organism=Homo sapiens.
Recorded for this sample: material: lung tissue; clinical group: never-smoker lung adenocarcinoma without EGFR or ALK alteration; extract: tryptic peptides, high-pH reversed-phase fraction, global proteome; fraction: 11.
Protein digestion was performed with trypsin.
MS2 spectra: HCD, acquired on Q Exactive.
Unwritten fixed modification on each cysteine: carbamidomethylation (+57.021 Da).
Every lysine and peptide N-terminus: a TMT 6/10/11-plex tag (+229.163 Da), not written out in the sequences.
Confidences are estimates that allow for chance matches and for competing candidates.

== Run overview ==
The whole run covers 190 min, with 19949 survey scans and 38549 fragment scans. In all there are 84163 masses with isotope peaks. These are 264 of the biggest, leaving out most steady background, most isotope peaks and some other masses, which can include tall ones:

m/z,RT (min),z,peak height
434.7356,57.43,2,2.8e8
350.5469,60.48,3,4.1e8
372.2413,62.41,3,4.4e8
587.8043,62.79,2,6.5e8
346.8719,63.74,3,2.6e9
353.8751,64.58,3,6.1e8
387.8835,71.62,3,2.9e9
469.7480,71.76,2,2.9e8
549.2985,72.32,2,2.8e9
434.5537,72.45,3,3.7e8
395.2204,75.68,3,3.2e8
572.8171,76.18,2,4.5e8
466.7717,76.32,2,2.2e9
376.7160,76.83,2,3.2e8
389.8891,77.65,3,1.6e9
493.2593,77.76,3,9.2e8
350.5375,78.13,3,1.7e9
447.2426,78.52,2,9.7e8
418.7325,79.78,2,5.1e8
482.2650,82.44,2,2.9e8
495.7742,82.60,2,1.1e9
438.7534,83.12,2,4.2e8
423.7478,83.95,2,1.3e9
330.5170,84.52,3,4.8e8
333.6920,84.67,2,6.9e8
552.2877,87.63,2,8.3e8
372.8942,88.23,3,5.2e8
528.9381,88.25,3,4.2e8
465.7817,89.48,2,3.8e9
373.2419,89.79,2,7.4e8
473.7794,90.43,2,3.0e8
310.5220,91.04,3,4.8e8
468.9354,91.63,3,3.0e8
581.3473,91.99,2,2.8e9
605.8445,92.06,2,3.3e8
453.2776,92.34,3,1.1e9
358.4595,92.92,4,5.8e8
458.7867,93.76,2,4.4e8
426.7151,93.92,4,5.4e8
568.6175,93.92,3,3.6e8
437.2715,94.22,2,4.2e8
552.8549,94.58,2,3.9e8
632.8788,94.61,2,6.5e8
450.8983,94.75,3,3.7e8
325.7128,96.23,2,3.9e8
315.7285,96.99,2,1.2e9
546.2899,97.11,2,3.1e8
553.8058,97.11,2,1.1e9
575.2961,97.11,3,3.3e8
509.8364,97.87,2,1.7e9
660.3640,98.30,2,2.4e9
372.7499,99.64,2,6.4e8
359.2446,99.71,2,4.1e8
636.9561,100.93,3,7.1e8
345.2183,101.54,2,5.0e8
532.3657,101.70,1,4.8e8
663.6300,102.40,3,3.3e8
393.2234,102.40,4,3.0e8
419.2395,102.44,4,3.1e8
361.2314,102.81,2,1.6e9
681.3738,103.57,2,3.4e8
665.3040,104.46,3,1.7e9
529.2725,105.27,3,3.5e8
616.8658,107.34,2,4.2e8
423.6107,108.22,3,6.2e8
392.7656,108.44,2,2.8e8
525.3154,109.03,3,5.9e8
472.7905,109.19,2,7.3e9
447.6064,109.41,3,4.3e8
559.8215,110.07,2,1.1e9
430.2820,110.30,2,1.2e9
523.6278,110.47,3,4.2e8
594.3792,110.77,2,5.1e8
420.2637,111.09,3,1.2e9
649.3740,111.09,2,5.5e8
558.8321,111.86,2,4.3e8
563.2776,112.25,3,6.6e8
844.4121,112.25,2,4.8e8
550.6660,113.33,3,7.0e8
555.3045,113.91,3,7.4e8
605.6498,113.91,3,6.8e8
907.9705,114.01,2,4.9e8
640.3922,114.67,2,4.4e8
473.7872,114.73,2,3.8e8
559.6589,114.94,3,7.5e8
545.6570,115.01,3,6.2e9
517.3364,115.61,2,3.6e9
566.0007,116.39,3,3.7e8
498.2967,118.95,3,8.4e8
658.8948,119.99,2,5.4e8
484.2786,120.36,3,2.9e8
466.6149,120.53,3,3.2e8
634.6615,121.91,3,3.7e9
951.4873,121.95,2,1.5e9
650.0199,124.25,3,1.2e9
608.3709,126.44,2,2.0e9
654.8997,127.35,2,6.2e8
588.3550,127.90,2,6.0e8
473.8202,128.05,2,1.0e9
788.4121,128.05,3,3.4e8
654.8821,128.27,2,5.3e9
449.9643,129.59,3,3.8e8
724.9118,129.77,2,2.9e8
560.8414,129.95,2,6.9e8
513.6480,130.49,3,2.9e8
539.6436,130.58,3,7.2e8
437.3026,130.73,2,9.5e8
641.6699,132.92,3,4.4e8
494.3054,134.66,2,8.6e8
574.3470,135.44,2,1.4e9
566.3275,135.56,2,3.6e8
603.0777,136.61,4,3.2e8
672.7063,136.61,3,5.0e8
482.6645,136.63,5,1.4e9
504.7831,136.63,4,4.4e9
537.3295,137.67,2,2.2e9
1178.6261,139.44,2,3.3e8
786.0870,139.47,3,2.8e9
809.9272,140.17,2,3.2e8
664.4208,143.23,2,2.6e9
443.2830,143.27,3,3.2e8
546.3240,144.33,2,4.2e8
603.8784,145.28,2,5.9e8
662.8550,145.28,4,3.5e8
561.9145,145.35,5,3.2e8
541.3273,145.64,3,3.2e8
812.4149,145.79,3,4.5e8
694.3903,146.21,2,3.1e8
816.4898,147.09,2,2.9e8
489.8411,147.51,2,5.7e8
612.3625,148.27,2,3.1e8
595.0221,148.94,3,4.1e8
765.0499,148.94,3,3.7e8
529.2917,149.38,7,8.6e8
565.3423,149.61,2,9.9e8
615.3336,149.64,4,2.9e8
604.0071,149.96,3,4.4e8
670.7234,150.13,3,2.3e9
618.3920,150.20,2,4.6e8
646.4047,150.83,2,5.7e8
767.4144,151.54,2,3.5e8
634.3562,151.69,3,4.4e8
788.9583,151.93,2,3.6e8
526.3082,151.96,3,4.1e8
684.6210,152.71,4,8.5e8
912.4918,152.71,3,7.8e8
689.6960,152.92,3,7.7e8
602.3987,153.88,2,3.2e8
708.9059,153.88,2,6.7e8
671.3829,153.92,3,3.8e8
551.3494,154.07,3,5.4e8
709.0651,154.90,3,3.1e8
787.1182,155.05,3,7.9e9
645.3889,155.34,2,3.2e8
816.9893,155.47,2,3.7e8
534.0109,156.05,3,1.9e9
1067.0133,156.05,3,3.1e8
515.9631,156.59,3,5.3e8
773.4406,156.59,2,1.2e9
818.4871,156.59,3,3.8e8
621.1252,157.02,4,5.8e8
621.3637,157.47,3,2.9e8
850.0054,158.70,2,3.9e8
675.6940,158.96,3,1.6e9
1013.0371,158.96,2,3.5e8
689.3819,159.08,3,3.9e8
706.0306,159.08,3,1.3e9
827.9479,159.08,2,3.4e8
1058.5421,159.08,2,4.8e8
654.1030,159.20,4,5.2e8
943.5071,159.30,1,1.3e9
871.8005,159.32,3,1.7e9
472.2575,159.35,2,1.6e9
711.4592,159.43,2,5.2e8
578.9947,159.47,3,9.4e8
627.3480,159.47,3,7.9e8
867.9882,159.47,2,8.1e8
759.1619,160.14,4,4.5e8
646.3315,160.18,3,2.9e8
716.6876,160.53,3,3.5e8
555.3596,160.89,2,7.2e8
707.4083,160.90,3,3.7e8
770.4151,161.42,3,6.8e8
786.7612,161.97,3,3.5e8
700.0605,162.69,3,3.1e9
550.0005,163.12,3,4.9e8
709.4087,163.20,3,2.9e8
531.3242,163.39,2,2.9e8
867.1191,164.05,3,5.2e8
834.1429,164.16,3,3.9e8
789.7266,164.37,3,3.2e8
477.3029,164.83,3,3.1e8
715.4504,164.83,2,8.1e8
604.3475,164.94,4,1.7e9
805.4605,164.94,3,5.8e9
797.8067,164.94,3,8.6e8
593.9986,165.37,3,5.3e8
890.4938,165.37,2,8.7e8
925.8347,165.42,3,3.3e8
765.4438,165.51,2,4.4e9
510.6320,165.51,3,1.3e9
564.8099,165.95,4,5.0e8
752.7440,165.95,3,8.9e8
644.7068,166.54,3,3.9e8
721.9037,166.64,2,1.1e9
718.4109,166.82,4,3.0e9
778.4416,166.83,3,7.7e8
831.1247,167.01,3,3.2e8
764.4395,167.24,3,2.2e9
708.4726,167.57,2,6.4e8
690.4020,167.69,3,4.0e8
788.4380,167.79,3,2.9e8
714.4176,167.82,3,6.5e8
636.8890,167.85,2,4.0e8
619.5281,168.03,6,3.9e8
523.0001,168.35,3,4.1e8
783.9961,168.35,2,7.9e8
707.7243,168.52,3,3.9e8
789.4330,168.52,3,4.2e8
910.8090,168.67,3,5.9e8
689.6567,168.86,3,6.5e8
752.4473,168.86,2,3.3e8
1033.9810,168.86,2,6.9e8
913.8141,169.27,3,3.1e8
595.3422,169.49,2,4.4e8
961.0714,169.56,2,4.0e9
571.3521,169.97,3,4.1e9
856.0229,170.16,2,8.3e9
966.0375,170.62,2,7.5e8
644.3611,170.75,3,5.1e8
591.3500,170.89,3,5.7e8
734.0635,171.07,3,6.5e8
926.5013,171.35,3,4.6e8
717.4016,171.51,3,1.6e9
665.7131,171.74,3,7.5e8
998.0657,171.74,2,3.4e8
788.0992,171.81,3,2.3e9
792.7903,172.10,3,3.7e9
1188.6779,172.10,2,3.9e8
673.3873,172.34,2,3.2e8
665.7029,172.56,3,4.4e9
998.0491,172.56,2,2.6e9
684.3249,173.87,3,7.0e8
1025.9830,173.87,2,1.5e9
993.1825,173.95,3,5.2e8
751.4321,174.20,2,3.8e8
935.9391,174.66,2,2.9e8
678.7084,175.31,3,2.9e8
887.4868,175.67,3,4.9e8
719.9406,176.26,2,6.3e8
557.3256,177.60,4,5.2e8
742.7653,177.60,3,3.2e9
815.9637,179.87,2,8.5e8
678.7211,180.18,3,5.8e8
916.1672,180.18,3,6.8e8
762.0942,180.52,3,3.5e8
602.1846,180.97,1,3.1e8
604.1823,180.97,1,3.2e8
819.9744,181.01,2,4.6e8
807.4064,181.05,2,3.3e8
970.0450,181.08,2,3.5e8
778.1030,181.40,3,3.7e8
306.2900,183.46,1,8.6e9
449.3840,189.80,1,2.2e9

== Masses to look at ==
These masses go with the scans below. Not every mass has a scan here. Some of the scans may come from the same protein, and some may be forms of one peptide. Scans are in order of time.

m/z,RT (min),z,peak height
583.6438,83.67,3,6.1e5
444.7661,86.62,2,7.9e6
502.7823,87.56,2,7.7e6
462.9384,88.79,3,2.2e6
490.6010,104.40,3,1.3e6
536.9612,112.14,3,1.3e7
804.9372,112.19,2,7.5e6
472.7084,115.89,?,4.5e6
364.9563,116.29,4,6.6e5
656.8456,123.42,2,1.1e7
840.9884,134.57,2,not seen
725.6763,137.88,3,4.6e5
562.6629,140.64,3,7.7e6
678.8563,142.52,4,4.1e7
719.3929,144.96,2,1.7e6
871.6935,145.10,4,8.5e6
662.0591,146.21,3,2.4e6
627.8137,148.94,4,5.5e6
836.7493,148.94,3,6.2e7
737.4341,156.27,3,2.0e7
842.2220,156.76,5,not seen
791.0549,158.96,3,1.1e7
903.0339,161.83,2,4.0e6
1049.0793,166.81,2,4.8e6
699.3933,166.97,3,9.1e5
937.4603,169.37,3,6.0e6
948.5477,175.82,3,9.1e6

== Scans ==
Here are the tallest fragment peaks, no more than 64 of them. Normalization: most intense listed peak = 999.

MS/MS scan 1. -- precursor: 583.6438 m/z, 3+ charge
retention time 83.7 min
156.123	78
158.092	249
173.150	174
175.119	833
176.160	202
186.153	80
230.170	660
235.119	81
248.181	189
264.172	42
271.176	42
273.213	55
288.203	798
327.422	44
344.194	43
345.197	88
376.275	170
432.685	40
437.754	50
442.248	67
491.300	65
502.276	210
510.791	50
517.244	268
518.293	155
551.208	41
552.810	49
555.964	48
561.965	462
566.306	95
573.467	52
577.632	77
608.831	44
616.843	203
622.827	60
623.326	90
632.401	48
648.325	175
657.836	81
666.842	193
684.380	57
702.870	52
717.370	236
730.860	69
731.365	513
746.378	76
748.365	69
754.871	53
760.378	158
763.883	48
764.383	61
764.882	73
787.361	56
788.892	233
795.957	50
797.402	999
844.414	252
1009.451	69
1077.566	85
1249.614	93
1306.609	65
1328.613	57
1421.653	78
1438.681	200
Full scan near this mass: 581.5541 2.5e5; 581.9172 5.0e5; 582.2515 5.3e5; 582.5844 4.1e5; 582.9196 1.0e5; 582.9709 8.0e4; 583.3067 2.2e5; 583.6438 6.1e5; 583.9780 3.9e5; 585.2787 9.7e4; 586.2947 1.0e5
Fragment assignments:
| m/z | ion |
|---|---|
| 175.12 | y(1) +R |
| 288.20 | y(2) +L |
| 746.38 | y(6) |
| 616.84 | y(8)++ +KE |
| 702.87 | y(10)++ +GD |
| 345.20 | b(1) +D |
| 517.24 | b(3) +GD |
| 437.75 | b(4)++ +K |
| 502.28 | b(5)++ +E |
| 566.31 | b(6)++ +Q |
| 623.33 | b(7)++ +N |
| 666.84 | b(8)++ +S |
| 731.37 | b(9)++ +E |
| 158.09 | y(1)-NH3 |
| 271.18 | y(2)-NH3 |
| 657.84 | b(8)-H2O++ |
| 230.17 | tag ion |
Peptide candidates:
- DGDKEQNSELR, confident
Source protein: Periplakin (PPL, O60437)

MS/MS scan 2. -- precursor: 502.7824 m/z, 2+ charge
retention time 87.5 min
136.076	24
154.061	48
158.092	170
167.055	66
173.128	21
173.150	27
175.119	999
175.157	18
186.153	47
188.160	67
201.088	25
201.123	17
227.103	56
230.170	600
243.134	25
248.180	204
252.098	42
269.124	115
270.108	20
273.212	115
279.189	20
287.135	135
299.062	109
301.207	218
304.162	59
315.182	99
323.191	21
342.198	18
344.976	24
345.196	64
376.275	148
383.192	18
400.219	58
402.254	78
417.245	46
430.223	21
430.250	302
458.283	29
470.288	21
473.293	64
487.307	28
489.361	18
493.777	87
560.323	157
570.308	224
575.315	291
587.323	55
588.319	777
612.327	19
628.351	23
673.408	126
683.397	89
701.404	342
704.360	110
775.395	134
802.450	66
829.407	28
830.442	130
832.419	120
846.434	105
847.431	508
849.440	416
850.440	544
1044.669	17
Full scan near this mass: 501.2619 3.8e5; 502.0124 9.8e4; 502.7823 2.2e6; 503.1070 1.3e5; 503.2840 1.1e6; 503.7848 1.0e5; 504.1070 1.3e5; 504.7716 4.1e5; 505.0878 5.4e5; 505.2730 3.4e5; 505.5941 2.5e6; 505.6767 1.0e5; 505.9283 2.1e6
Fragment assignments:
| m/z | ion |
|---|---|
| 175.12 | y(1) +R |
| 304.16 | y(2) +E |
| 417.25 | y(3) +L |
| 575.32 | y(5) +AS |
| 704.36 | y(6) +E |
| 301.21 | b(1) +A |
| 430.25 | b(2) +E |
| 588.32 | b(4) +AS |
| 701.40 | b(5) +L |
| 830.44 | b(6) +E |
| 158.09 | y(1)-NH3 |
| 287.14 | y(2)-NH3 |
| 400.22 | y(3)-NH3 |
| 570.31 | b(4)-H2O |
| 683.40 | b(5)-H2O |
| 273.21 | a(1) |
| 402.25 | a(2) |
| 473.29 | a(3) |
| 560.32 | a(4) |
| 673.41 | a(5) |
| 802.45 | a(6) |
| 493.78 | parent-H2O++ |
| 173.13 | internal SL-CO |
| 201.09 | internal EA |
| 201.12 | internal SL |
| 243.13 | internal LE |
| 230.17 | tag ion |
Peptide candidates:
- AEASLER, probable
Source protein: SUMO-activating enzyme subunit 1 (SAE1, Q9UBE0)

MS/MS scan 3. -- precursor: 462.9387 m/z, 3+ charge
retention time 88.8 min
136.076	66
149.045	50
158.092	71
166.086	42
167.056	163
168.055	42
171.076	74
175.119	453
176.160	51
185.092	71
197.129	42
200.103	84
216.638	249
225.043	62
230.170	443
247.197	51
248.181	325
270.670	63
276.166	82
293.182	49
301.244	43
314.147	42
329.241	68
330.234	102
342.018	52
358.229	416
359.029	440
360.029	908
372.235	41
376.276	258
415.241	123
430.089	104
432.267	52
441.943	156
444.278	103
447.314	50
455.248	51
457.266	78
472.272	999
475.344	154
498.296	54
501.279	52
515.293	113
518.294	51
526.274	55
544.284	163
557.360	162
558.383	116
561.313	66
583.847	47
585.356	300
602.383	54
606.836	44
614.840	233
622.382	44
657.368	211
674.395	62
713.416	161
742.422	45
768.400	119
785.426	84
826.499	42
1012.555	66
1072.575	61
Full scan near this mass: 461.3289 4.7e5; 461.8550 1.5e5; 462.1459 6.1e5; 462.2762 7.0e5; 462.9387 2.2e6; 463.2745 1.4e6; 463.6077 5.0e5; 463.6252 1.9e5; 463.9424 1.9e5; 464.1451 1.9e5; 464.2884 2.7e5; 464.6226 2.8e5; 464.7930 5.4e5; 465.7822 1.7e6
Fragment assignments:
| m/z | ion |
|---|---|
| 175.12 | y(1) +R |
| 432.27 | y(3) +TR |
| 216.64 | y(3)++ |
| 561.31 | y(4) +E |
| 674.40 | y(5) +L |
| 515.29 | y(8)++ +NLQ |
| 358.23 | b(1) +Q |
| 472.27 | b(2) +N |
| 585.36 | b(3) +L |
| 713.42 | b(4) +Q |
| 826.50 | b(5) +L |
| 158.09 | y(1)-NH3 |
| 415.24 | y(3)-NH3 |
| 544.28 | y(4)-NH3 |
| 657.37 | y(5)-NH3 |
| 785.43 | y(6)-NH3 |
| 1012.56 | y(8)-NH3 |
| 455.25 | b(2)-NH3 |
| 330.23 | a(1) |
| 444.28 | a(2) |
| 557.36 | a(3) |
| 457.27 | parent-NH3+++ |
| 230.17 | tag ion |
Peptide candidates:
- QNLQLETRR, confident
Source protein: Periplakin (PPL, O60437)

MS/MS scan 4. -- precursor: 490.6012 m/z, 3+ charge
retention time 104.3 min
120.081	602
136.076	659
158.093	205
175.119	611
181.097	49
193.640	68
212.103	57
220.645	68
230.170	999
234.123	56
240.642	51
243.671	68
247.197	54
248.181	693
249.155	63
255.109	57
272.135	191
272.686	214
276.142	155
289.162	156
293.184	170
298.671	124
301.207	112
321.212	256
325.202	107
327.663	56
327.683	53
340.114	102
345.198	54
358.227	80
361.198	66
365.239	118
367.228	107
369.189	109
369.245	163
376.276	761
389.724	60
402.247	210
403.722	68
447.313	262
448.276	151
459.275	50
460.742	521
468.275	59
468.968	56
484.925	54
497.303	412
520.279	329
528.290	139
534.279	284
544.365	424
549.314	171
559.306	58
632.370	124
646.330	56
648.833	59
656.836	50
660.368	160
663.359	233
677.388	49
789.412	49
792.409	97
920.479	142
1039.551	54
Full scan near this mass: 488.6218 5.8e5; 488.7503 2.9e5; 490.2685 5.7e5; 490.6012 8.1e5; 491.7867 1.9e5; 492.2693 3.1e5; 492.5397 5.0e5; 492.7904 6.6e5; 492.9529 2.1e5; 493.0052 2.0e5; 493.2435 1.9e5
Fragment assignments:
| m/z | ion |
|---|---|
| 175.12 | y(1) +R |
| 289.16 | y(2) +N |
| 402.25 | y(3) +I |
| 549.31 | y(4) +F |
| 663.36 | y(5) +N |
| 792.41 | y(6) +E |
| 193.64 | b(1)++ +R |
| 677.39 | b(3) +QY |
| 403.72 | b(4)++ +E |
| 920.48 | b(5) +N |
| 460.74 | b(5)++ |
| 534.28 | b(6)++ +F |
| 158.09 | y(1)-NH3 |
| 272.14 | y(2)-NH3 |
| 646.33 | y(5)-NH3 |
| 497.30 | b(2)-NH3 |
| 249.16 | b(2)-NH3++ |
| 660.37 | b(3)-NH3 |
| 789.41 | b(4)-NH3 |
| 120.08 | Imm-F |
| 136.08 | Imm-Y |
| 230.17 | tag ion |
Peptide candidates:
- RQYENFINR as its M+1 isotope, confident
Source protein: Periplakin (PPL, O60437)

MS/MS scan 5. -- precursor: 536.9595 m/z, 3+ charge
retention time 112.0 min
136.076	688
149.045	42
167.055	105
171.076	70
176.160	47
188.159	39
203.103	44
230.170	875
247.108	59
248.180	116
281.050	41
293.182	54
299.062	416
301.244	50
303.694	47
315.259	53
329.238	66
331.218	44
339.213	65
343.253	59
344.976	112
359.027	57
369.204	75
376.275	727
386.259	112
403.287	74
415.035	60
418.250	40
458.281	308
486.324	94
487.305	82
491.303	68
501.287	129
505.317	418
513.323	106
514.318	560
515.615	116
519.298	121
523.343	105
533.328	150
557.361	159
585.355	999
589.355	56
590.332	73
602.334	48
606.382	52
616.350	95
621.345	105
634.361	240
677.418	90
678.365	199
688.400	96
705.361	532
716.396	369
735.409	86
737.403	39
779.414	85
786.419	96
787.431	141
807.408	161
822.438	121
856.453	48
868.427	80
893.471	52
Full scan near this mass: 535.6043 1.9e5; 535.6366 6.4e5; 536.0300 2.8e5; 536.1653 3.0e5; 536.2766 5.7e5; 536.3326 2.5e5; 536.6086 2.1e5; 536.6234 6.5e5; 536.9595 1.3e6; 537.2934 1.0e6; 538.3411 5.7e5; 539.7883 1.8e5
Fragment assignments:
| m/z | ion |
|---|---|
| 376.28 | y(1) +K |
| 505.32 | y(2) +E |
| 634.36 | y(3) +E |
| 735.41 | y(4) +T |
| 822.44 | y(5) +S |
| 893.47 | y(6) +A |
| 329.24 | b(1) +V |
| 386.26 | b(2) +G |
| 514.32 | b(3) +Q |
| 585.36 | b(4) +A |
| 716.40 | b(5) +M |
| 787.43 | b(6) +A |
| 487.31 | y(2)-H2O |
| 616.35 | y(3)-H2O |
| 856.45 | b(7)-H2O |
| 301.24 | a(1) |
| 486.32 | a(3) |
| 557.36 | a(4) |
| 688.40 | a(5) |
| 230.17 | tag ion |
Peptide candidates:
- VGQAMASTEEK, confident
Source protein: Dolichyl-diphosphooligosaccharide--protein glycosyltransferase subunit STT3A (STT3A, P46977)

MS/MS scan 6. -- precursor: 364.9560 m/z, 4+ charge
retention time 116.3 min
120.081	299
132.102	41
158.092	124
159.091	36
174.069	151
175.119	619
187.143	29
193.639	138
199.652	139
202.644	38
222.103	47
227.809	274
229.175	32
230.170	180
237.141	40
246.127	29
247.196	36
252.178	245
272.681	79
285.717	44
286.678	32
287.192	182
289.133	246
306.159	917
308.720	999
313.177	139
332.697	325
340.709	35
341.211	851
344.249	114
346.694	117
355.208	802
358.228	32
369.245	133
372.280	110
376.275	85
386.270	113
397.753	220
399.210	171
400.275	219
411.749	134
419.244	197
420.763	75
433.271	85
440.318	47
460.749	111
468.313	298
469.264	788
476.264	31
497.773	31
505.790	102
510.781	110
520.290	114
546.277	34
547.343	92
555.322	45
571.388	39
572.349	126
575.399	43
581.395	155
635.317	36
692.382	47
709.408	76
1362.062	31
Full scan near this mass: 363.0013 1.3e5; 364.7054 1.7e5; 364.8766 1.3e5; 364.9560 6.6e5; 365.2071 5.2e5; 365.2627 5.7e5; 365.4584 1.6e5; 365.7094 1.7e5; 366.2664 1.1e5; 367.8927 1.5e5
Fragment assignments:
| m/z | ion |
|---|---|
| 175.12 | y(1) +R |
| 306.16 | y(2) +M |
| 419.24 | y(3) +I |
| 520.29 | y(4) +T |
| 635.32 | y(5) +D |
| 386.27 | b(1) +R |
| 193.64 | b(1)++ |
| 572.35 | b(2) +W |
| 286.68 | b(2)++ |
| 709.41 | b(3) +H |
| 355.21 | b(3)++ |
| 237.14 | b(3)+++ |
| 411.75 | b(4)++ +I |
| 469.26 | b(5)++ +D |
| 313.18 | b(5)+++ |
| 158.09 | y(1)-NH3 |
| 289.13 | y(2)-NH3 |
| 555.32 | b(2)-NH3 |
| 692.38 | b(3)-NH3 |
| 346.69 | b(3)-NH3++ |
| 460.75 | b(5)-NH3++ |
| 510.78 | b(6)-H2O++ |
| 159.09 | Imm-W |
| 230.17 | tag ion |
Peptide candidates:
- RWHIDTIMR, confident
Source protein: AP-1 complex subunit gamma-1 (AP1G1, O43747)

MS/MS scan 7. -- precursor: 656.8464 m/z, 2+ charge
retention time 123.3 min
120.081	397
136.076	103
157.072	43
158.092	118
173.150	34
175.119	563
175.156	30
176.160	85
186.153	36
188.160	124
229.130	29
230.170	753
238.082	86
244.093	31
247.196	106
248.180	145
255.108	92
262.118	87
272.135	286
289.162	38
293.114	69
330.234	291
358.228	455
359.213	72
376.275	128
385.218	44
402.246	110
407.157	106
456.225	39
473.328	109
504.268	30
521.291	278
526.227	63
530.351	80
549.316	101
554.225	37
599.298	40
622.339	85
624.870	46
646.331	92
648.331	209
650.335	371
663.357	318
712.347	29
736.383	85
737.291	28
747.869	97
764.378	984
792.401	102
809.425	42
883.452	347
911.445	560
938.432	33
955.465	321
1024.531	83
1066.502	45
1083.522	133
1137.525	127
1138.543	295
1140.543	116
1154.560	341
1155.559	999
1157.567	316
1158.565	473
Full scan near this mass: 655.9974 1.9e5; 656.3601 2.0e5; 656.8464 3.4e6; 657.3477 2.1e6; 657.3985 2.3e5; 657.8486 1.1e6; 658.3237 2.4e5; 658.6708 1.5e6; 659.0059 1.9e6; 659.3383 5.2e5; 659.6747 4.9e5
Fragment assignments:
| m/z | ion |
|---|---|
| 175.12 | y(1) +R |
| 289.16 | y(2) +N |
| 402.25 | y(3) +I |
| 549.32 | y(4) +F |
| 663.36 | y(5) +N |
| 792.40 | y(6) +E |
| 955.47 | y(7) +Y |
| 358.23 | b(1) +Q |
| 521.29 | b(2) +Y |
| 650.34 | b(3) +E |
| 764.38 | b(4) +N |
| 911.45 | b(5) +F |
| 1024.53 | b(6) +I |
| 158.09 | y(1)-NH3 |
| 272.14 | y(2)-NH3 |
| 385.22 | y(3)-NH3 |
| 646.33 | y(5)-NH3 |
| 938.43 | y(7)-NH3 |
| 504.27 | b(2)-NH3 |
| 330.23 | a(1) |
| 622.34 | a(3) |
| 736.38 | a(4) |
| 883.45 | a(5) |
| 648.33 | parent-NH3++ |
| 244.09 | internal EN |
| 262.12 | internal NF |
| 293.11 | internal YE |
| 407.16 | internal YEN |
| 554.23 | internal YENF |
| 120.08 | Imm-F |
| 136.08 | Imm-Y |
| 230.17 | tag ion |
Peptide candidates:
- QYENFINR, confident
Source protein: Periplakin (PPL, O60437)

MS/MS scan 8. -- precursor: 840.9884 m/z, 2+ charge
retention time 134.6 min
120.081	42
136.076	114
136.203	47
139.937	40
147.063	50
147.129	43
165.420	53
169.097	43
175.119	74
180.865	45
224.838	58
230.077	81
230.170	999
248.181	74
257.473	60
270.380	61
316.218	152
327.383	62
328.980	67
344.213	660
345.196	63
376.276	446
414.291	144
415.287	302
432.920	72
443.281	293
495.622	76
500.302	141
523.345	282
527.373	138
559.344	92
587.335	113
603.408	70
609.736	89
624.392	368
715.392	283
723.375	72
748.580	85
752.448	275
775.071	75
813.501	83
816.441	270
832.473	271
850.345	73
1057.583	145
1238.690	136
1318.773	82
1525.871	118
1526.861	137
Fragment assignments:
| m/z | ion |
|---|---|
| 376.28 | y(1) +K |
| 523.35 | y(2) +F |
| 624.39 | y(3) +T |
| 752.45 | y(4) +Q |
| 1238.69 | y(9) |
| 344.21 | b(1) +N |
| 443.28 | b(2) +V |
| 500.30 | b(3) +G |
| 587.34 | b(4) +S |
| 715.39 | b(5) +Q |
| 816.44 | b(6) +T |
| 1057.58 | b(8) +LQ |
| 316.22 | a(1) |
| 415.29 | a(2) |
| 832.47 | parent-NH3++ |
| 120.08 | Imm-F |
| 230.17 | tag ion |
Peptide candidates:
- NVGSQTLQTFK, confident
Source protein: Integrin alpha-IIb (ITGA2B, P08514)

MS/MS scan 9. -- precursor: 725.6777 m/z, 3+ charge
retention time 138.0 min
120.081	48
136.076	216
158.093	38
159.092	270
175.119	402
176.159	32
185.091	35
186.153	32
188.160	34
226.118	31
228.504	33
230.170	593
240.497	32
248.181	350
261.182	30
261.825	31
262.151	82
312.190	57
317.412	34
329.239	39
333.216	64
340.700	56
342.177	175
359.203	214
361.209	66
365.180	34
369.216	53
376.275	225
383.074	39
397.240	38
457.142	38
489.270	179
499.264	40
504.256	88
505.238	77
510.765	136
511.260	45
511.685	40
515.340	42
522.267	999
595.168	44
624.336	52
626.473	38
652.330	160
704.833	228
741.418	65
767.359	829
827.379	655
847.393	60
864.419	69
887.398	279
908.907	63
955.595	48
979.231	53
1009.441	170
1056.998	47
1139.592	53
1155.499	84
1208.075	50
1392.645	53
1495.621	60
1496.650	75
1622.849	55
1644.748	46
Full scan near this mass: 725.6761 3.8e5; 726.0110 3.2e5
Fragment assignments:
| m/z | ion |
|---|---|
| 175.12 | y(1) +R |
| 262.15 | y(2) +S |
| 359.20 | y(3) +P |
| 522.27 | y(4) +Y |
| 864.42 | y(7) +NLD |
| 510.77 | y(8)++ +R |
| 704.83 | y(11)++ +WSD |
| 361.21 | b(1) +M |
| 489.27 | b(2) +Q |
| 652.33 | b(3) +Y |
| 767.36 | b(4) +D |
| 1155.50 | b(7) +WSD |
| 827.38 | b(11)++ |
| 908.91 | b(12)++ +Y |
| 158.09 | y(1)-NH3 |
| 342.18 | y(3)-NH3 |
| 504.26 | y(4)-H2O |
| 505.24 | y(4)-NH3 |
| 847.39 | y(7)-NH3 |
| 333.22 | a(1) |
| 624.34 | a(3) |
| 185.09 | internal PS |
| 499.26 | internal DRNL |
| 136.08 | Imm-Y |
| 159.09 | Imm-W |
| 230.17 | tag ion |
Peptide candidates:
- MQYDWSDRNLDYPSR, confident
Source protein: Periplakin (PPL, O60437)

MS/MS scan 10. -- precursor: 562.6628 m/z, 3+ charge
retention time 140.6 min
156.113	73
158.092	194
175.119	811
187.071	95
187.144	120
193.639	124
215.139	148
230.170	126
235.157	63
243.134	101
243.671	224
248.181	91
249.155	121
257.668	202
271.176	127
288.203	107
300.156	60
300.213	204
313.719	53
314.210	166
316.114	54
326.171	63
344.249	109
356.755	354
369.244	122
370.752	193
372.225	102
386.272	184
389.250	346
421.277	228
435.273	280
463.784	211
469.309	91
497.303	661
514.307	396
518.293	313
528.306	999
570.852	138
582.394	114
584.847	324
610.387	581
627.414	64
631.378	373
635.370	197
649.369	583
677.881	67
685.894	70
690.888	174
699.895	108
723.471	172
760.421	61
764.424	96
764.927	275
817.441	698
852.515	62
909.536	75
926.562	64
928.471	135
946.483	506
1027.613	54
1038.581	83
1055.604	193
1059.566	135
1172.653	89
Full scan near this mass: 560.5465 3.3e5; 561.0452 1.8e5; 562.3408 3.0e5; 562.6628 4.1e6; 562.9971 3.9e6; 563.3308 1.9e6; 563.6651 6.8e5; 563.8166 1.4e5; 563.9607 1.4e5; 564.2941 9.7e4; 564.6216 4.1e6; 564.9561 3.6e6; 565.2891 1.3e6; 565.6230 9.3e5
Fragment assignments:
| m/z | ion |
|---|---|
| 175.12 | y(1) +R |
| 288.20 | y(2) +L |
| 389.25 | y(3) +T |
| 518.29 | y(4) +E |
| 631.38 | y(5) +L |
| 760.42 | y(6) +E |
| 817.44 | y(7) +G |
| 946.48 | y(8) +E |
| 1059.57 | y(9) +L |
| 1172.65 | y(10) +L |
| 386.27 | b(1) +R |
| 193.64 | b(1)++ |
| 257.67 | b(2)++ +Q |
| 627.41 | b(3) +L |
| 314.21 | b(3)++ |
| 370.75 | b(4)++ +L |
| 435.27 | b(5)++ +E |
| 926.56 | b(6) +G |
| 463.78 | b(6)++ |
| 1055.60 | b(7) +E |
| 528.31 | b(7)++ |
| 584.85 | b(8)++ +L |
| 649.37 | b(9)++ +E |
| 699.90 | b(10)++ +T |
| 158.09 | y(1)-NH3 |
| 271.18 | y(2)-NH3 |
| 372.23 | y(3)-NH3 |
| 928.47 | y(8)-H2O |
| 497.30 | b(2)-NH3 |
| 249.16 | b(2)-NH3++ |
| 610.39 | b(3)-NH3 |
| 723.47 | b(4)-NH3 |
| 852.52 | b(5)-NH3 |
| 909.54 | b(6)-NH3 |
| 1038.58 | b(7)-NH3 |
| 690.89 | b(10)-H2O++ |
| 1027.61 | a(7) |
| 187.07 | internal EG |
| 187.14 | internal TL-CO |
| 215.14 | internal TL |
| 243.13 | internal LE |
| 300.16 | internal LEG |
| 316.11 | internal EGE |
| 230.17 | tag ion |
Peptide candidates:
- RQLLEGELETLR, confident
Source protein: Periplakin (PPL, O60437)

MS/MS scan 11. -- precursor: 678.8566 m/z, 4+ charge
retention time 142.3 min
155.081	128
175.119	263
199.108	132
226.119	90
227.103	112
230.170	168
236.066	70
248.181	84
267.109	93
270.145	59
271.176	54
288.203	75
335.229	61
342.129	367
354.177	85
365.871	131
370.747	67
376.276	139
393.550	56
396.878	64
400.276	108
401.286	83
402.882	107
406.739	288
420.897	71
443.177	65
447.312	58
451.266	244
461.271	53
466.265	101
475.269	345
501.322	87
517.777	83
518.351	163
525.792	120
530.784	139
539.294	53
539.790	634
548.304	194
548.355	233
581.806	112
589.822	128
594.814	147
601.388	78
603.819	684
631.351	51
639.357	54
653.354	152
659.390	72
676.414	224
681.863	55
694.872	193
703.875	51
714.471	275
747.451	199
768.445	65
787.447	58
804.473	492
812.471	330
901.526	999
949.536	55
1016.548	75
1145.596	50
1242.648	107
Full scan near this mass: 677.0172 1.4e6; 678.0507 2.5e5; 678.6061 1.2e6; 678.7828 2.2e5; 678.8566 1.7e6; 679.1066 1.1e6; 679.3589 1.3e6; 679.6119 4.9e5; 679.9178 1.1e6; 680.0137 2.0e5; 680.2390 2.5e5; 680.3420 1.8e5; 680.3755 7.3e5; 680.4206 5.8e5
Fragment assignments:
| m/z | ion |
|---|---|
| 175.12 | y(1) +R |
| 288.20 | y(2) +I |
| 401.29 | y(3) +L |
| 548.36 | y(4) +F |
| 676.41 | y(5) +Q |
| 747.45 | y(6) +A |
| 804.47 | y(7) +G |
| 901.53 | y(8) +P |
| 451.27 | y(8)++ |
| 1016.55 | y(9) +D |
| 1145.60 | y(10) +E |
| 1242.65 | y(11) +P |
| 400.28 | b(2) +GL |
| 501.32 | b(3) +T |
| 271.18 | y(2)-NH3 |
| 659.39 | y(5)-NH3 |
| 787.45 | y(7)-NH3 |
| 812.47 | b(6)-CH4SO |
| 949.54 | b(7)-CH4SO |
| 226.12 | internal PGA |
| 342.13 | internal PED |
| 354.18 | internal PGAQ |
| 443.18 | internal TPED |
| 230.17 | tag ion |
Peptide candidates:
- GLTM(+15.99)LDHEQVTPEDPGAQFLIR, probable
Source protein: SUMO-activating enzyme subunit 1 (SAE1, Q9UBE0)

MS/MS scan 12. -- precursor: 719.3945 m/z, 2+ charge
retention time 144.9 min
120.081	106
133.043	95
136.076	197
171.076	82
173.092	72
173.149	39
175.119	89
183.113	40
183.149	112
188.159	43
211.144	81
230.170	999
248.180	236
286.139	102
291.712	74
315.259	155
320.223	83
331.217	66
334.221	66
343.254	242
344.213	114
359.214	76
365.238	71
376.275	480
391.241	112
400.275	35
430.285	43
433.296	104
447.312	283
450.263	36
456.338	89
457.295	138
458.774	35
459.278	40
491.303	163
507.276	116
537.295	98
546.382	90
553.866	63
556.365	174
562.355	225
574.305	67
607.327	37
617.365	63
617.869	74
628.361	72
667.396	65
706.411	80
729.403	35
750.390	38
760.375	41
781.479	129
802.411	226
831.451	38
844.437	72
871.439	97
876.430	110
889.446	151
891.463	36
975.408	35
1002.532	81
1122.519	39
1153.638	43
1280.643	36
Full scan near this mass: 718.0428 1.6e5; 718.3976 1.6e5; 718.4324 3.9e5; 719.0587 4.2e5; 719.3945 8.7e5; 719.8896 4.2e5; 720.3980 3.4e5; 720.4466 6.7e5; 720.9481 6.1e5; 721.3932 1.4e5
Fragment assignments: none made
Peptide candidates: no reliable match

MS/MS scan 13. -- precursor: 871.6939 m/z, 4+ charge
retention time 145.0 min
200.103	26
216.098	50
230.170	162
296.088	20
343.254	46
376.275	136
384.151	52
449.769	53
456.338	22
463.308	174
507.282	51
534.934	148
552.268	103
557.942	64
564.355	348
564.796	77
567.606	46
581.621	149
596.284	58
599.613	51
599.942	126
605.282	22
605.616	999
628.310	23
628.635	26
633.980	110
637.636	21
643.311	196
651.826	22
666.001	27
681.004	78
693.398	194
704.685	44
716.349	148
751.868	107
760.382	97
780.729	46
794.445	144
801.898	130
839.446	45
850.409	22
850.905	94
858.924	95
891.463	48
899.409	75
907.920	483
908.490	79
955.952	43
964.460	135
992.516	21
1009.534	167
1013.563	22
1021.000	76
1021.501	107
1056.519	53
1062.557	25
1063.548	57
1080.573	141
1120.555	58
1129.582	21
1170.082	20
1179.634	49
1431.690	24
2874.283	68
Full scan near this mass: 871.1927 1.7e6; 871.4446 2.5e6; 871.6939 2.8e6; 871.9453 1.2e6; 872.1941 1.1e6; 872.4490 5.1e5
Fragment assignments:
| m/z | ion |
|---|---|
| 376.28 | y(1) +K |
| 463.31 | y(2) +S |
| 564.36 | y(3) +T |
| 693.40 | y(4) +E |
| 794.45 | y(5) +T |
| 908.49 | y(6) +N |
| 1009.53 | y(7) +T |
| 1080.57 | y(8) +A |
| 1179.63 | y(9) +V |
| 343.25 | b(1) +I |
| 456.34 | b(2) +L |
| 449.77 | b(6)++ |
| 1013.56 | b(7) +D |
| 507.28 | b(7)++ |
| 564.80 | b(8)++ +D |
| 651.83 | b(10)++ +SS |
| 1431.69 | b(11) +E |
| 716.35 | b(11)++ |
| 751.87 | b(12)++ +A |
| 891.46 | y(6)-NH3 |
| 992.52 | y(7)-NH3 |
| 1062.56 | y(8)-H2O |
| 1063.55 | y(8)-NH3 |
| 643.31 | b(10)-NH3++ |
| 230.17 | tag ion |
Peptide candidates:
- ILGRNDDDSSEAM(+15.99)NDILAQVATNTETSK as its M+1 isotope, probable
Source protein: AP-1 complex subunit gamma-1 (AP1G1, O43747)

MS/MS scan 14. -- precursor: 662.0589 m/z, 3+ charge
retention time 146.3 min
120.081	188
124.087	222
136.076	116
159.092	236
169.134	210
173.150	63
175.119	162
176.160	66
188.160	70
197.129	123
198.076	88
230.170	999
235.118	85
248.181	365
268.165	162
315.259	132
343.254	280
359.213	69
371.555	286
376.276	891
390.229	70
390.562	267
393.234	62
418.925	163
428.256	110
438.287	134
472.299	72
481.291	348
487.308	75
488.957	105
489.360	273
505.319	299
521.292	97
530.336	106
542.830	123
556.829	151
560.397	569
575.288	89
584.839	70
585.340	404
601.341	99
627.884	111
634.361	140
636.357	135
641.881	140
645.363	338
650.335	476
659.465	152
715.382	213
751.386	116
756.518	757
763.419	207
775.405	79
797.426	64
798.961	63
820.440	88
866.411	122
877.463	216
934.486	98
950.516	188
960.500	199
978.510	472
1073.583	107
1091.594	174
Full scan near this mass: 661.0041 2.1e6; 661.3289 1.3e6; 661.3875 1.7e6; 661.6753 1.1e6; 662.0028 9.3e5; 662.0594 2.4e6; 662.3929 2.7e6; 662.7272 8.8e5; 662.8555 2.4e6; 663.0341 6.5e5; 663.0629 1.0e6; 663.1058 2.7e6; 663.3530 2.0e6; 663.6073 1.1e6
Fragment assignments:
| m/z | ion |
|---|---|
| 376.28 | y(1) +K |
| 489.36 | y(2) +I |
| 560.40 | y(3) +A |
| 659.47 | y(4) +V |
| 756.52 | y(5) +P |
| 521.29 | b(3) +GSF |
| 650.34 | b(4) +E |
| 763.42 | b(5) +I |
| 820.44 | b(6) +G |
| 877.46 | b(7) +G |
| 978.51 | b(8) +T |
| 1091.59 | b(9) +I |
| 960.50 | b(8)-H2O |
| 1073.58 | b(9)-H2O |
| 950.52 | a(8) |
| 268.17 | internal PVA |
| 120.08 | Imm-F |
| 230.17 | tag ion |
Peptide candidates:
- GSFEIGGTIHPVAIK, confident
Source protein: Glycerol-3-phosphate acyltransferase 3 (GPAT3, Q53EU6)

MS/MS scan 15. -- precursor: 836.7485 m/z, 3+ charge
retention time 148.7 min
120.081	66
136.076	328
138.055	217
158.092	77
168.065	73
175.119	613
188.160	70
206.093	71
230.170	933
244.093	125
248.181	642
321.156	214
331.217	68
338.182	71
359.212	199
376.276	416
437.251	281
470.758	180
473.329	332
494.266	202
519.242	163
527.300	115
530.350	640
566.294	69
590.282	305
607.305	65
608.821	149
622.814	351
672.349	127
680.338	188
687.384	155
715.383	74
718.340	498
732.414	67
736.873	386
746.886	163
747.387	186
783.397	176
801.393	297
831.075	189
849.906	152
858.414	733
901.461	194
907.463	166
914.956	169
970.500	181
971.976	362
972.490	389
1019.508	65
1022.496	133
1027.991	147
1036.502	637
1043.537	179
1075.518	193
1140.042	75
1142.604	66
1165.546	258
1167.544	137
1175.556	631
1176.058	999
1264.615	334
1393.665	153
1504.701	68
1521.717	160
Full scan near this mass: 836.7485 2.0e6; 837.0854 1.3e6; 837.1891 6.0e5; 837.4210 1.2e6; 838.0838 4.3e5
Fragment assignments:
| m/z | ion |
|---|---|
| 175.12 | y(1) +R |
| 338.18 | y(2) +Y |
| 437.25 | y(3) +V |
| 566.29 | y(4) +E |
| 680.34 | y(5) +N |
| 907.46 | y(7) +NL |
| 1036.50 | y(8) +E |
| 1165.55 | y(9) +E |
| 1264.62 | y(10) +V |
| 1393.67 | y(11) +E |
| 1521.72 | y(12) +Q |
| 1075.52 | y(17)++ |
| 359.21 | b(1) +E |
| 519.24 | b(2) +C |
| 590.28 | b(3) +A |
| 718.34 | b(4) +Q |
| 494.27 | b(6)++ +LR |
| 622.81 | b(8)++ +QE |
| 672.35 | b(9)++ +V |
| 736.87 | b(10)++ +E |
| 801.39 | b(11)++ +E |
| 858.41 | b(12)++ +N |
| 914.96 | b(13)++ +L |
| 971.98 | b(14)++ +N |
| 158.09 | y(1)-NH3 |
| 321.16 | y(2)-NH3 |
| 1504.70 | y(12)-NH3 |
| 970.50 | b(6)-NH3 |
| 849.91 | b(12)-NH3++ |
| 1027.99 | b(15)-NH3++ |
| 331.22 | a(1) |
| 831.08 | parent-NH3+++ |
| 244.09 | internal EN |
| 136.08 | Imm-Y |
| 230.17 | tag ion |
Peptide candidates:
- ECAQLRQEVEENLNEVYR, confident
Source protein: Integrin beta-4 (ITGB4, P16144)

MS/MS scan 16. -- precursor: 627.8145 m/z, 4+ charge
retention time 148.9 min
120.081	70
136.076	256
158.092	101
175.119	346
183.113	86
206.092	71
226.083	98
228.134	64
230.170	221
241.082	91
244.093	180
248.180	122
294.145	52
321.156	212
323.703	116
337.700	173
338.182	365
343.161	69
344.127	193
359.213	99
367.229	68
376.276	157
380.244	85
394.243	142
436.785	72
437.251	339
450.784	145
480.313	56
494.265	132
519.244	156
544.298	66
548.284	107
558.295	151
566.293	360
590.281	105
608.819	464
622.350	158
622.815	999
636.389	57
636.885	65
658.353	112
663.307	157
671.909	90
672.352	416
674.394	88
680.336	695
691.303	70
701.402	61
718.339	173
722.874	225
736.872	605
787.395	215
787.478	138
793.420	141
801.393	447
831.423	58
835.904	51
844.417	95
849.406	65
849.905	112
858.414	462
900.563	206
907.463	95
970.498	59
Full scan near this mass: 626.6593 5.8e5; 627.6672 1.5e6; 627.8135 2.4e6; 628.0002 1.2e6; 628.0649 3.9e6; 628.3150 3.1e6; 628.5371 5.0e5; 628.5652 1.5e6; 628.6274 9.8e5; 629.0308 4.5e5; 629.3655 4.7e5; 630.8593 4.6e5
Same neutral mass as scan 15, in a different charge state and at about the same time. Shared peaks include scan 15's b(11)++, b(12)++, y(1), y(2), y(3), y(4), y(5) and y(7).
Fragment assignments:
| m/z | ion |
|---|---|
| 175.12 | y(1) +R |
| 338.18 | y(2) +Y |
| 437.25 | y(3) +V |
| 566.29 | y(4) +E |
| 680.34 | y(5) +N |
| 793.42 | y(6) +L |
| 907.46 | y(7) +N |
| 359.21 | b(1) +E |
| 519.24 | b(2) +C |
| 590.28 | b(3) +A |
| 718.34 | b(4) +Q |
| 831.42 | b(5) +L |
| 494.27 | b(6)++ +R |
| 558.30 | b(7)++ +Q |
| 622.82 | b(8)++ +E |
| 672.35 | b(9)++ +V |
| 736.87 | b(10)++ +E |
| 801.39 | b(11)++ +E |
| 858.41 | b(12)++ +N |
| 158.09 | y(1)-NH3 |
| 321.16 | y(2)-NH3 |
| 548.28 | y(4)-H2O |
| 663.31 | y(5)-NH3 |
| 970.50 | b(6)-NH3 |
| 849.41 | b(12)-H2O++ |
| 849.91 | b(12)-NH3++ |
| 226.08 | internal EN-H2O |
| 228.13 | internal NL |
| 244.09 | internal EN |
| 343.16 | internal NEV |
| 136.08 | Imm-Y |
| 230.17 | tag ion |
Peptide candidates:
- ECAQLRQEVEENLNEVYR, confident
Source protein: Integrin beta-4 (ITGB4, P16144)

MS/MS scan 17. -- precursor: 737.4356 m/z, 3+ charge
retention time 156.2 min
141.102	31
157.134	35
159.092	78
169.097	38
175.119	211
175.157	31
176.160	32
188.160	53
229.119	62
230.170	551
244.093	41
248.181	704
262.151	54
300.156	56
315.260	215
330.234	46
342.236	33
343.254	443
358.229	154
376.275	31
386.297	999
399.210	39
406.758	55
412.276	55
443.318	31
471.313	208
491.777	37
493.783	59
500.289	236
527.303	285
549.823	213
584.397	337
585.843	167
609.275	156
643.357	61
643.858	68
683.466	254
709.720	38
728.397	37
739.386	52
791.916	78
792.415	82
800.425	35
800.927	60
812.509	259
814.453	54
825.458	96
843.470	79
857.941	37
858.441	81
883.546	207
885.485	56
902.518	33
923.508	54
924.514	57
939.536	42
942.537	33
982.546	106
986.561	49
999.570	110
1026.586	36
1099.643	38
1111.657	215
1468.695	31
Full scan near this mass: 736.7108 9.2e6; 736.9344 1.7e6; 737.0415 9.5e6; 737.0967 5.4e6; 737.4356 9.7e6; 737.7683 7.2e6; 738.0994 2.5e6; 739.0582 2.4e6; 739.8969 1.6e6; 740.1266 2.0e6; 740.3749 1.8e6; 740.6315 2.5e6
Fragment assignments:
| m/z | ion |
|---|---|
| 175.12 | y(1) +R |
| 902.52 | y(9) |
| 999.57 | y(10) +P |
| 500.29 | y(10)++ |
| 549.82 | y(11)++ +V |
| 358.23 | b(1) +Q |
| 471.31 | b(2) +L |
| 584.40 | b(3) +L |
| 683.47 | b(4) +V |
| 812.51 | b(5) +E |
| 883.55 | b(6) +A |
| 1111.66 | b(8) +ID |
| 814.45 | y(8)-NH3 |
| 885.49 | y(9)-NH3 |
| 982.55 | y(10)-NH3 |
| 491.78 | y(10)-NH3++ |
| 330.23 | a(1) |
| 443.32 | a(2) |
| 300.16 | internal VEA |
| 230.17 | tag ion |
Peptide candidates:
- QLLVEAIDVPAGTATLGRR as its M+1 isotope, confident
Source protein: Integrin beta-4 (ITGB4, P16144)

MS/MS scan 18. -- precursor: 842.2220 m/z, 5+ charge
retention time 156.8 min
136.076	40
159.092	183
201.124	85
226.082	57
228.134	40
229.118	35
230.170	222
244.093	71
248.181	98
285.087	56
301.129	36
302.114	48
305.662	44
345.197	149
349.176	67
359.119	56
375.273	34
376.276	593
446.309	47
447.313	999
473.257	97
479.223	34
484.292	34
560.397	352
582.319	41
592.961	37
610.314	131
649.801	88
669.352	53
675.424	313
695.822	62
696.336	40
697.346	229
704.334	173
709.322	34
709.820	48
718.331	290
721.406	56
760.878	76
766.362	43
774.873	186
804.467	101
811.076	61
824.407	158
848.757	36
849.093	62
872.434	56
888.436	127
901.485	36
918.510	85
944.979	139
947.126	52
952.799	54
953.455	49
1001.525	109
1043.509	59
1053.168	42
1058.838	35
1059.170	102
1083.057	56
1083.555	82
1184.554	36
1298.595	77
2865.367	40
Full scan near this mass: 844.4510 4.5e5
Fragment assignments:
| m/z | ion |
|---|---|
| 376.28 | y(1) +K |
| 447.31 | y(2) +A |
| 560.40 | y(3) +L |
| 675.42 | y(4) +D |
| 804.47 | y(5) +E |
| 918.51 | y(6) +N |
| 811.08 | y(19)+++ |
| 345.20 | b(1) +D |
| 473.26 | b(2) +Q |
| 610.31 | b(3) +H |
| 305.66 | b(3)++ |
| 697.35 | b(4) +S |
| 349.18 | b(4)++ |
| 1184.55 | b(9) |
| 1298.60 | b(10) +N |
| 649.80 | b(10)++ |
| 718.33 | b(11)++ +H |
| 479.22 | b(11)+++ |
| 774.87 | b(12)++ +L |
| 824.41 | b(13)++ +V |
| 888.44 | b(14)++ +Q |
| 944.98 | b(15)++ +L |
| 1001.53 | b(16)++ +I |
| 1083.06 | b(17)++ +Y |
| 848.76 | b(20)+++ +HQN |
| 872.43 | b(21)+++ +A |
| 1059.17 | b(26)+++ |
| 901.49 | y(6)-NH3 |
| 709.32 | b(11)-H2O++ |
| 709.82 | b(11)-NH3++ |
| 766.36 | b(12)-NH3++ |
| 582.32 | a(3) |
| 669.35 | a(4) |
| 201.12 | internal DL-CO |
| 226.08 | internal EN-H2O |
| 228.13 | internal VQ |
| 229.12 | internal DL |
| 244.09 | internal EN |
| 301.13 | internal YH |
| 302.11 | internal WD |
| 359.12 | internal NED |
| 136.08 | Imm-Y |
| 159.09 | Imm-W |
| 230.17 | tag ion |
| 849.09 | b(20)+++ iso1 |
| 1083.56 | b(17)++ iso1 |
Peptide candidates:
- DQHSPGFGENHLVQLIYHQNAN(+0.98)GSWDLNEDLAK as its M+1 isotope, likely
- DQHSPGFGENHLVQLIYHQN(+0.98)ANGSWDLNEDLAK as its M+1 isotope, unlikely
Source protein: von Willebrand factor A domain-containing protein 5A (VWA5A, O00534)

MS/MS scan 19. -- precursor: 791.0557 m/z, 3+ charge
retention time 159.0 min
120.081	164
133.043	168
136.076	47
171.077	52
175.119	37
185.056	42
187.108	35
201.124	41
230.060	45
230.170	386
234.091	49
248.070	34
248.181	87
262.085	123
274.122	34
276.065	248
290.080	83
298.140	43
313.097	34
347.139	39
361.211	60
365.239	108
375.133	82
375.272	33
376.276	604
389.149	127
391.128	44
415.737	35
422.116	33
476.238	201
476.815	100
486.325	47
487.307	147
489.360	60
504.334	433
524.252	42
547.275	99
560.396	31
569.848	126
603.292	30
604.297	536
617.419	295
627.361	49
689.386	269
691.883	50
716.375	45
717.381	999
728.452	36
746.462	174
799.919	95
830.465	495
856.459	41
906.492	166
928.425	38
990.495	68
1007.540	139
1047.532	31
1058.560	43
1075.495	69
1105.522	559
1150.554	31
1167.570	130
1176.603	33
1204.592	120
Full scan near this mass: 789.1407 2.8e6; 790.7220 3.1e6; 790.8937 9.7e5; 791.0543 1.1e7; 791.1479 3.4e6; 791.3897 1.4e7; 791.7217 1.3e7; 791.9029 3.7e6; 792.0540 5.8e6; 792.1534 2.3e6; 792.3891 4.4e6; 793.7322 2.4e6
Fragment assignments:
| m/z | ion |
|---|---|
| 376.28 | y(1) +K |
| 504.33 | y(2) +Q |
| 617.42 | y(3) +L |
| 746.46 | y(4) +E |
| 906.49 | y(5) +C |
| 1007.54 | y(6) +T |
| 1167.57 | y(7) +C |
| 361.21 | b(1) +M |
| 476.24 | b(2) +D |
| 547.28 | b(3) +A |
| 604.30 | b(4) +G |
| 717.38 | b(5) +I |
| 830.47 | b(6) +I |
| 990.50 | b(7) +C |
| 1105.52 | b(8) +D |
| 1204.59 | b(9) +V |
| 486.33 | y(2)-H2O |
| 487.31 | y(2)-NH3 |
| 728.45 | y(4)-H2O |
| 1150.55 | y(7)-NH3 |
| 689.39 | a(5) |
| 1176.60 | a(9) |
| 234.09 | internal CT-CO |
| 248.07 | internal CD-CO |
| 262.09 | internal CT |
| 274.12 | internal IC |
| 276.07 | internal CD |
| 290.08 | internal CE |
| 375.13 | internal CDV |
| 389.15 | internal ICD |
| 391.13 | internal TCE |
| 422.12 | internal CTC |
| 133.04 | Imm-C(cam) |
| 230.17 | tag ion |
Peptide candidates:
- MDAGIICDVCTCELQK, confident
Source protein: Integrin beta-4 (ITGB4, P16144)

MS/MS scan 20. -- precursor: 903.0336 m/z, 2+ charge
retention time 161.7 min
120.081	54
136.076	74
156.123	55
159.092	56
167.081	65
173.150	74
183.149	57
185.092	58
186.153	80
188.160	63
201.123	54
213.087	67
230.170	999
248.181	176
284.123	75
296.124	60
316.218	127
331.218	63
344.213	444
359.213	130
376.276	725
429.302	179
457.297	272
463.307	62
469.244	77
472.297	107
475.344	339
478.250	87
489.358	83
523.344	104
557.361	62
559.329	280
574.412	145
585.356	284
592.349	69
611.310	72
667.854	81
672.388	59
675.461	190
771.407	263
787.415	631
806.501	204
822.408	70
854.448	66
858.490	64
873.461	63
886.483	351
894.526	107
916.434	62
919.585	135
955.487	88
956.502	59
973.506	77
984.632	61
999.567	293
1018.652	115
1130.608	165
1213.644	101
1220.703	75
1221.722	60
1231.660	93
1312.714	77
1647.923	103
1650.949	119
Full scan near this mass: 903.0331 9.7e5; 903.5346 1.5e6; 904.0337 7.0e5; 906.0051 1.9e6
Fragment assignments:
| m/z | ion |
|---|---|
| 376.28 | y(1) +K |
| 475.34 | y(2) +V |
| 574.41 | y(3) +V |
| 675.46 | y(4) +T |
| 806.50 | y(5) +M |
| 919.59 | y(6) +L |
| 1018.65 | y(7) +V |
| 1220.70 | y(9) +SD |
| 344.21 | b(1) +N |
| 457.30 | b(2) +L |
| 585.36 | b(3) +Q |
| 672.39 | b(4) +S |
| 787.42 | b(5) +D |
| 886.48 | b(6) +V |
| 999.57 | b(7) +L |
| 1130.61 | b(8) +M |
| 1231.66 | b(9) +T |
| 1213.64 | b(9)-H2O |
| 1312.71 | b(10)-H2O |
| 316.22 | a(1) |
| 429.30 | a(2) |
| 557.36 | a(3) |
| 858.49 | a(6) |
| 894.53 | parent-NH3++ |
| 201.12 | internal TV |
| 230.17 | tag ion |
Peptide candidates:
- NLQSDVLMTVVK, confident
Source protein: ATP-dependent DNA/RNA helicase DHX36 (DHX36, Q9H2U1)

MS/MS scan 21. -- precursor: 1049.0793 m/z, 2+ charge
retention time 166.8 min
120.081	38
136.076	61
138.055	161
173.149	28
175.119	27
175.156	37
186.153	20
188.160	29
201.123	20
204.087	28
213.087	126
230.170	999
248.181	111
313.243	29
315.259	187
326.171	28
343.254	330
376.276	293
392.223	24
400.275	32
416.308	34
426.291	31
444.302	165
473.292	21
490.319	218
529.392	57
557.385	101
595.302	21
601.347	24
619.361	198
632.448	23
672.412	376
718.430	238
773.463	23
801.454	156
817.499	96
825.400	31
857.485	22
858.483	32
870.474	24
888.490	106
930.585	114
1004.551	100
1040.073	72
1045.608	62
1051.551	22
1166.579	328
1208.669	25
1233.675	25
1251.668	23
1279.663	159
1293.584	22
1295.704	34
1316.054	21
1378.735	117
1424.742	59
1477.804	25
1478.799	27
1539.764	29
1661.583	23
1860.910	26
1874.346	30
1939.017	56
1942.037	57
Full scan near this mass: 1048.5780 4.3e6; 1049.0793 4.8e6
Fragment assignments:
| m/z | ion |
|---|---|
| 376.28 | y(1) +K |
| 490.32 | y(2) +N |
| 619.36 | y(3) +E |
| 718.43 | y(4) +V |
| 817.50 | y(5) +V |
| 930.59 | y(6) +L |
| 1045.61 | y(7) +D |
| 1208.67 | y(8) +Y |
| 1295.70 | y(9) +S |
| 1424.74 | y(10) +E |
| 1539.76 | y(11) +D |
| 343.25 | b(1) +L |
| 444.30 | b(2) +T |
| 557.39 | b(3) +L |
| 672.41 | b(4) +D |
| 801.45 | b(5) +E |
| 888.49 | b(6) +S |
| 1051.55 | b(7) +Y |
| 1166.58 | b(8) +D |
| 1279.66 | b(9) +L |
| 1378.74 | b(10) +V |
| 1477.80 | b(11) +V |
| 473.29 | y(2)-NH3 |
| 601.35 | y(3)-H2O |
| 426.29 | b(2)-H2O |
| 870.47 | b(6)-H2O |
| 315.26 | a(1) |
| 416.31 | a(2) |
| 529.39 | a(3) |
| 773.46 | a(5) |
| 1251.67 | a(9) |
| 1040.07 | parent-NH3++ |
| 136.08 | Imm-Y |
| 230.17 | tag ion |
| 1478.80 | b(11) iso1 |
Peptide candidates:
- LTLDESYDLVVENK as its M+1 isotope, confident
Source protein: SEC23-interacting protein (SEC23IP, Q9Y6Y8)

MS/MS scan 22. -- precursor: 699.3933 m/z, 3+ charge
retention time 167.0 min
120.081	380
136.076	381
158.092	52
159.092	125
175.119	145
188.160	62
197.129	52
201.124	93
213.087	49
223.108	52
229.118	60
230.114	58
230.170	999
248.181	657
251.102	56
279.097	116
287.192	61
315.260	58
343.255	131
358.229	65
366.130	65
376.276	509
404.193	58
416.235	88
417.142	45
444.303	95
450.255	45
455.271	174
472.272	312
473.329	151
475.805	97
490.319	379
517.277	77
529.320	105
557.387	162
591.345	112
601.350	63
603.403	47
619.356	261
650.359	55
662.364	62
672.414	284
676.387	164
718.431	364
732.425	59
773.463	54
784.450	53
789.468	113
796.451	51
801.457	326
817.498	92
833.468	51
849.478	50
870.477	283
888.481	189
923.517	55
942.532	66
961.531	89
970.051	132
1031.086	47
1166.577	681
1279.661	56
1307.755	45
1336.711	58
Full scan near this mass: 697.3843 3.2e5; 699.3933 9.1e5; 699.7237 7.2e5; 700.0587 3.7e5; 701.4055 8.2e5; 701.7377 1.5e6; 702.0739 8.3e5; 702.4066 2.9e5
Fragment assignments:
| m/z | ion |
|---|---|
| 376.28 | y(1) +K |
| 490.32 | y(2) +N |
| 619.36 | y(3) +E |
| 718.43 | y(4) +V |
| 817.50 | y(5) +V |
| 343.26 | b(1) +L |
| 444.30 | b(2) +T |
| 557.39 | b(3) +L |
| 672.41 | b(4) +D |
| 801.46 | b(5) +E |
| 888.48 | b(6) +S |
| 1166.58 | b(8) +YD |
| 1279.66 | b(9) +L |
| 601.35 | y(3)-H2O |
| 870.48 | b(6)-H2O |
| 315.26 | a(1) |
| 773.46 | a(5) |
| 201.12 | internal LD-CO |
| 223.11 | internal SY-CO |
| 229.12 | internal LD |
| 251.10 | internal SY |
| 279.10 | internal YD |
| 366.13 | internal SYD |
| 136.08 | Imm-Y |
| 230.17 | tag ion |
Peptide candidates:
- LTLDESYDLVVENK, probable
Source protein: SEC23-interacting protein (SEC23IP, Q9Y6Y8)

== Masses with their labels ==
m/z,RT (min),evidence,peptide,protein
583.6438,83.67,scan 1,DGDKEQNSELR,PPL
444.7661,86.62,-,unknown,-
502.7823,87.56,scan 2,AEASLER,SAE1
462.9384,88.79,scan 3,QNLQLETRR,PPL
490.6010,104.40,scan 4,RQYENFINR as its M+1 isotope,PPL
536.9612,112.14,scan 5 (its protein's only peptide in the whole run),VGQAMASTEEK,STT3A (rests on one peptide)
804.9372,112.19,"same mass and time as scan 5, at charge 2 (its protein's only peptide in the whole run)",VGQAMASTEEK,STT3A (rests on one peptide)
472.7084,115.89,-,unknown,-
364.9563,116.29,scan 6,RWHIDTIMR,AP1G1
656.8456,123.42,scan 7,QYENFINR,PPL
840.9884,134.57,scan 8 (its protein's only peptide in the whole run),NVGSQTLQTFK,ITGA2B (rests on one peptide)
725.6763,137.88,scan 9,MQYDWSDRNLDYPSR,PPL
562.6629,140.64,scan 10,RQLLEGELETLR,PPL
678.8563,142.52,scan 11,GLTM(+15.99)LDHEQVTPEDPGAQFLIR,SAE1
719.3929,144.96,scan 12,unknown,-
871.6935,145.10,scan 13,ILGRNDDDSSEAM(+15.99)NDILAQVATNTETSK as its M+1 isotope,AP1G1
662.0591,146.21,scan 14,GSFEIGGTIHPVAIK,GPAT3
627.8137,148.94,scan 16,ECAQLRQEVEENLNEVYR,ITGB4
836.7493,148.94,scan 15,ECAQLRQEVEENLNEVYR,ITGB4
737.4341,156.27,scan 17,QLLVEAIDVPAGTATLGRR as its M+1 isotope,ITGB4
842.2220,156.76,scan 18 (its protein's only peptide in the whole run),DQHSPGFGENHLVQLIYHQNAN(+0.98)GSWDLNEDLAK as its M+1 isotope (uncertain),VWA5A (rests on one peptide)
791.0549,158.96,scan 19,MDAGIICDVCTCELQK,ITGB4
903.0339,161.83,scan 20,NLQSDVLMTVVK,DHX36
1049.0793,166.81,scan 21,LTLDESYDLVVENK as its M+1 isotope,SEC23IP
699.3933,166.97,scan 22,LTLDESYDLVVENK,SEC23IP
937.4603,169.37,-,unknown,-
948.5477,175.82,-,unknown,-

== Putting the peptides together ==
- Scans 1, 3, 4, 7, 9 and 10: 6 peptides of Periplakin (PPL, O60437). These scans cover residues 185-195, 237-251, 253-261, 1473-1484 and 1573-1581 of its 1756 residues.
- Scans 2 and 11: 2 peptides of SUMO-activating enzyme subunit 1 (SAE1, Q9UBE0). These scans cover residues 62-83 and 92-98 of its 346 residues.
- Scans 6 and 13: 2 peptides of AP-1 complex subunit gamma-1 (AP1G1, O43747). These scans cover residues 255-282 and 416-424 of its 822 residues.
- Scans 15, 16, 17 and 19: 3 peptides of Integrin beta-4 (ITGB4, P16144). These scans cover residues 446-461, 839-856 and 959-977 of its 1822 residues.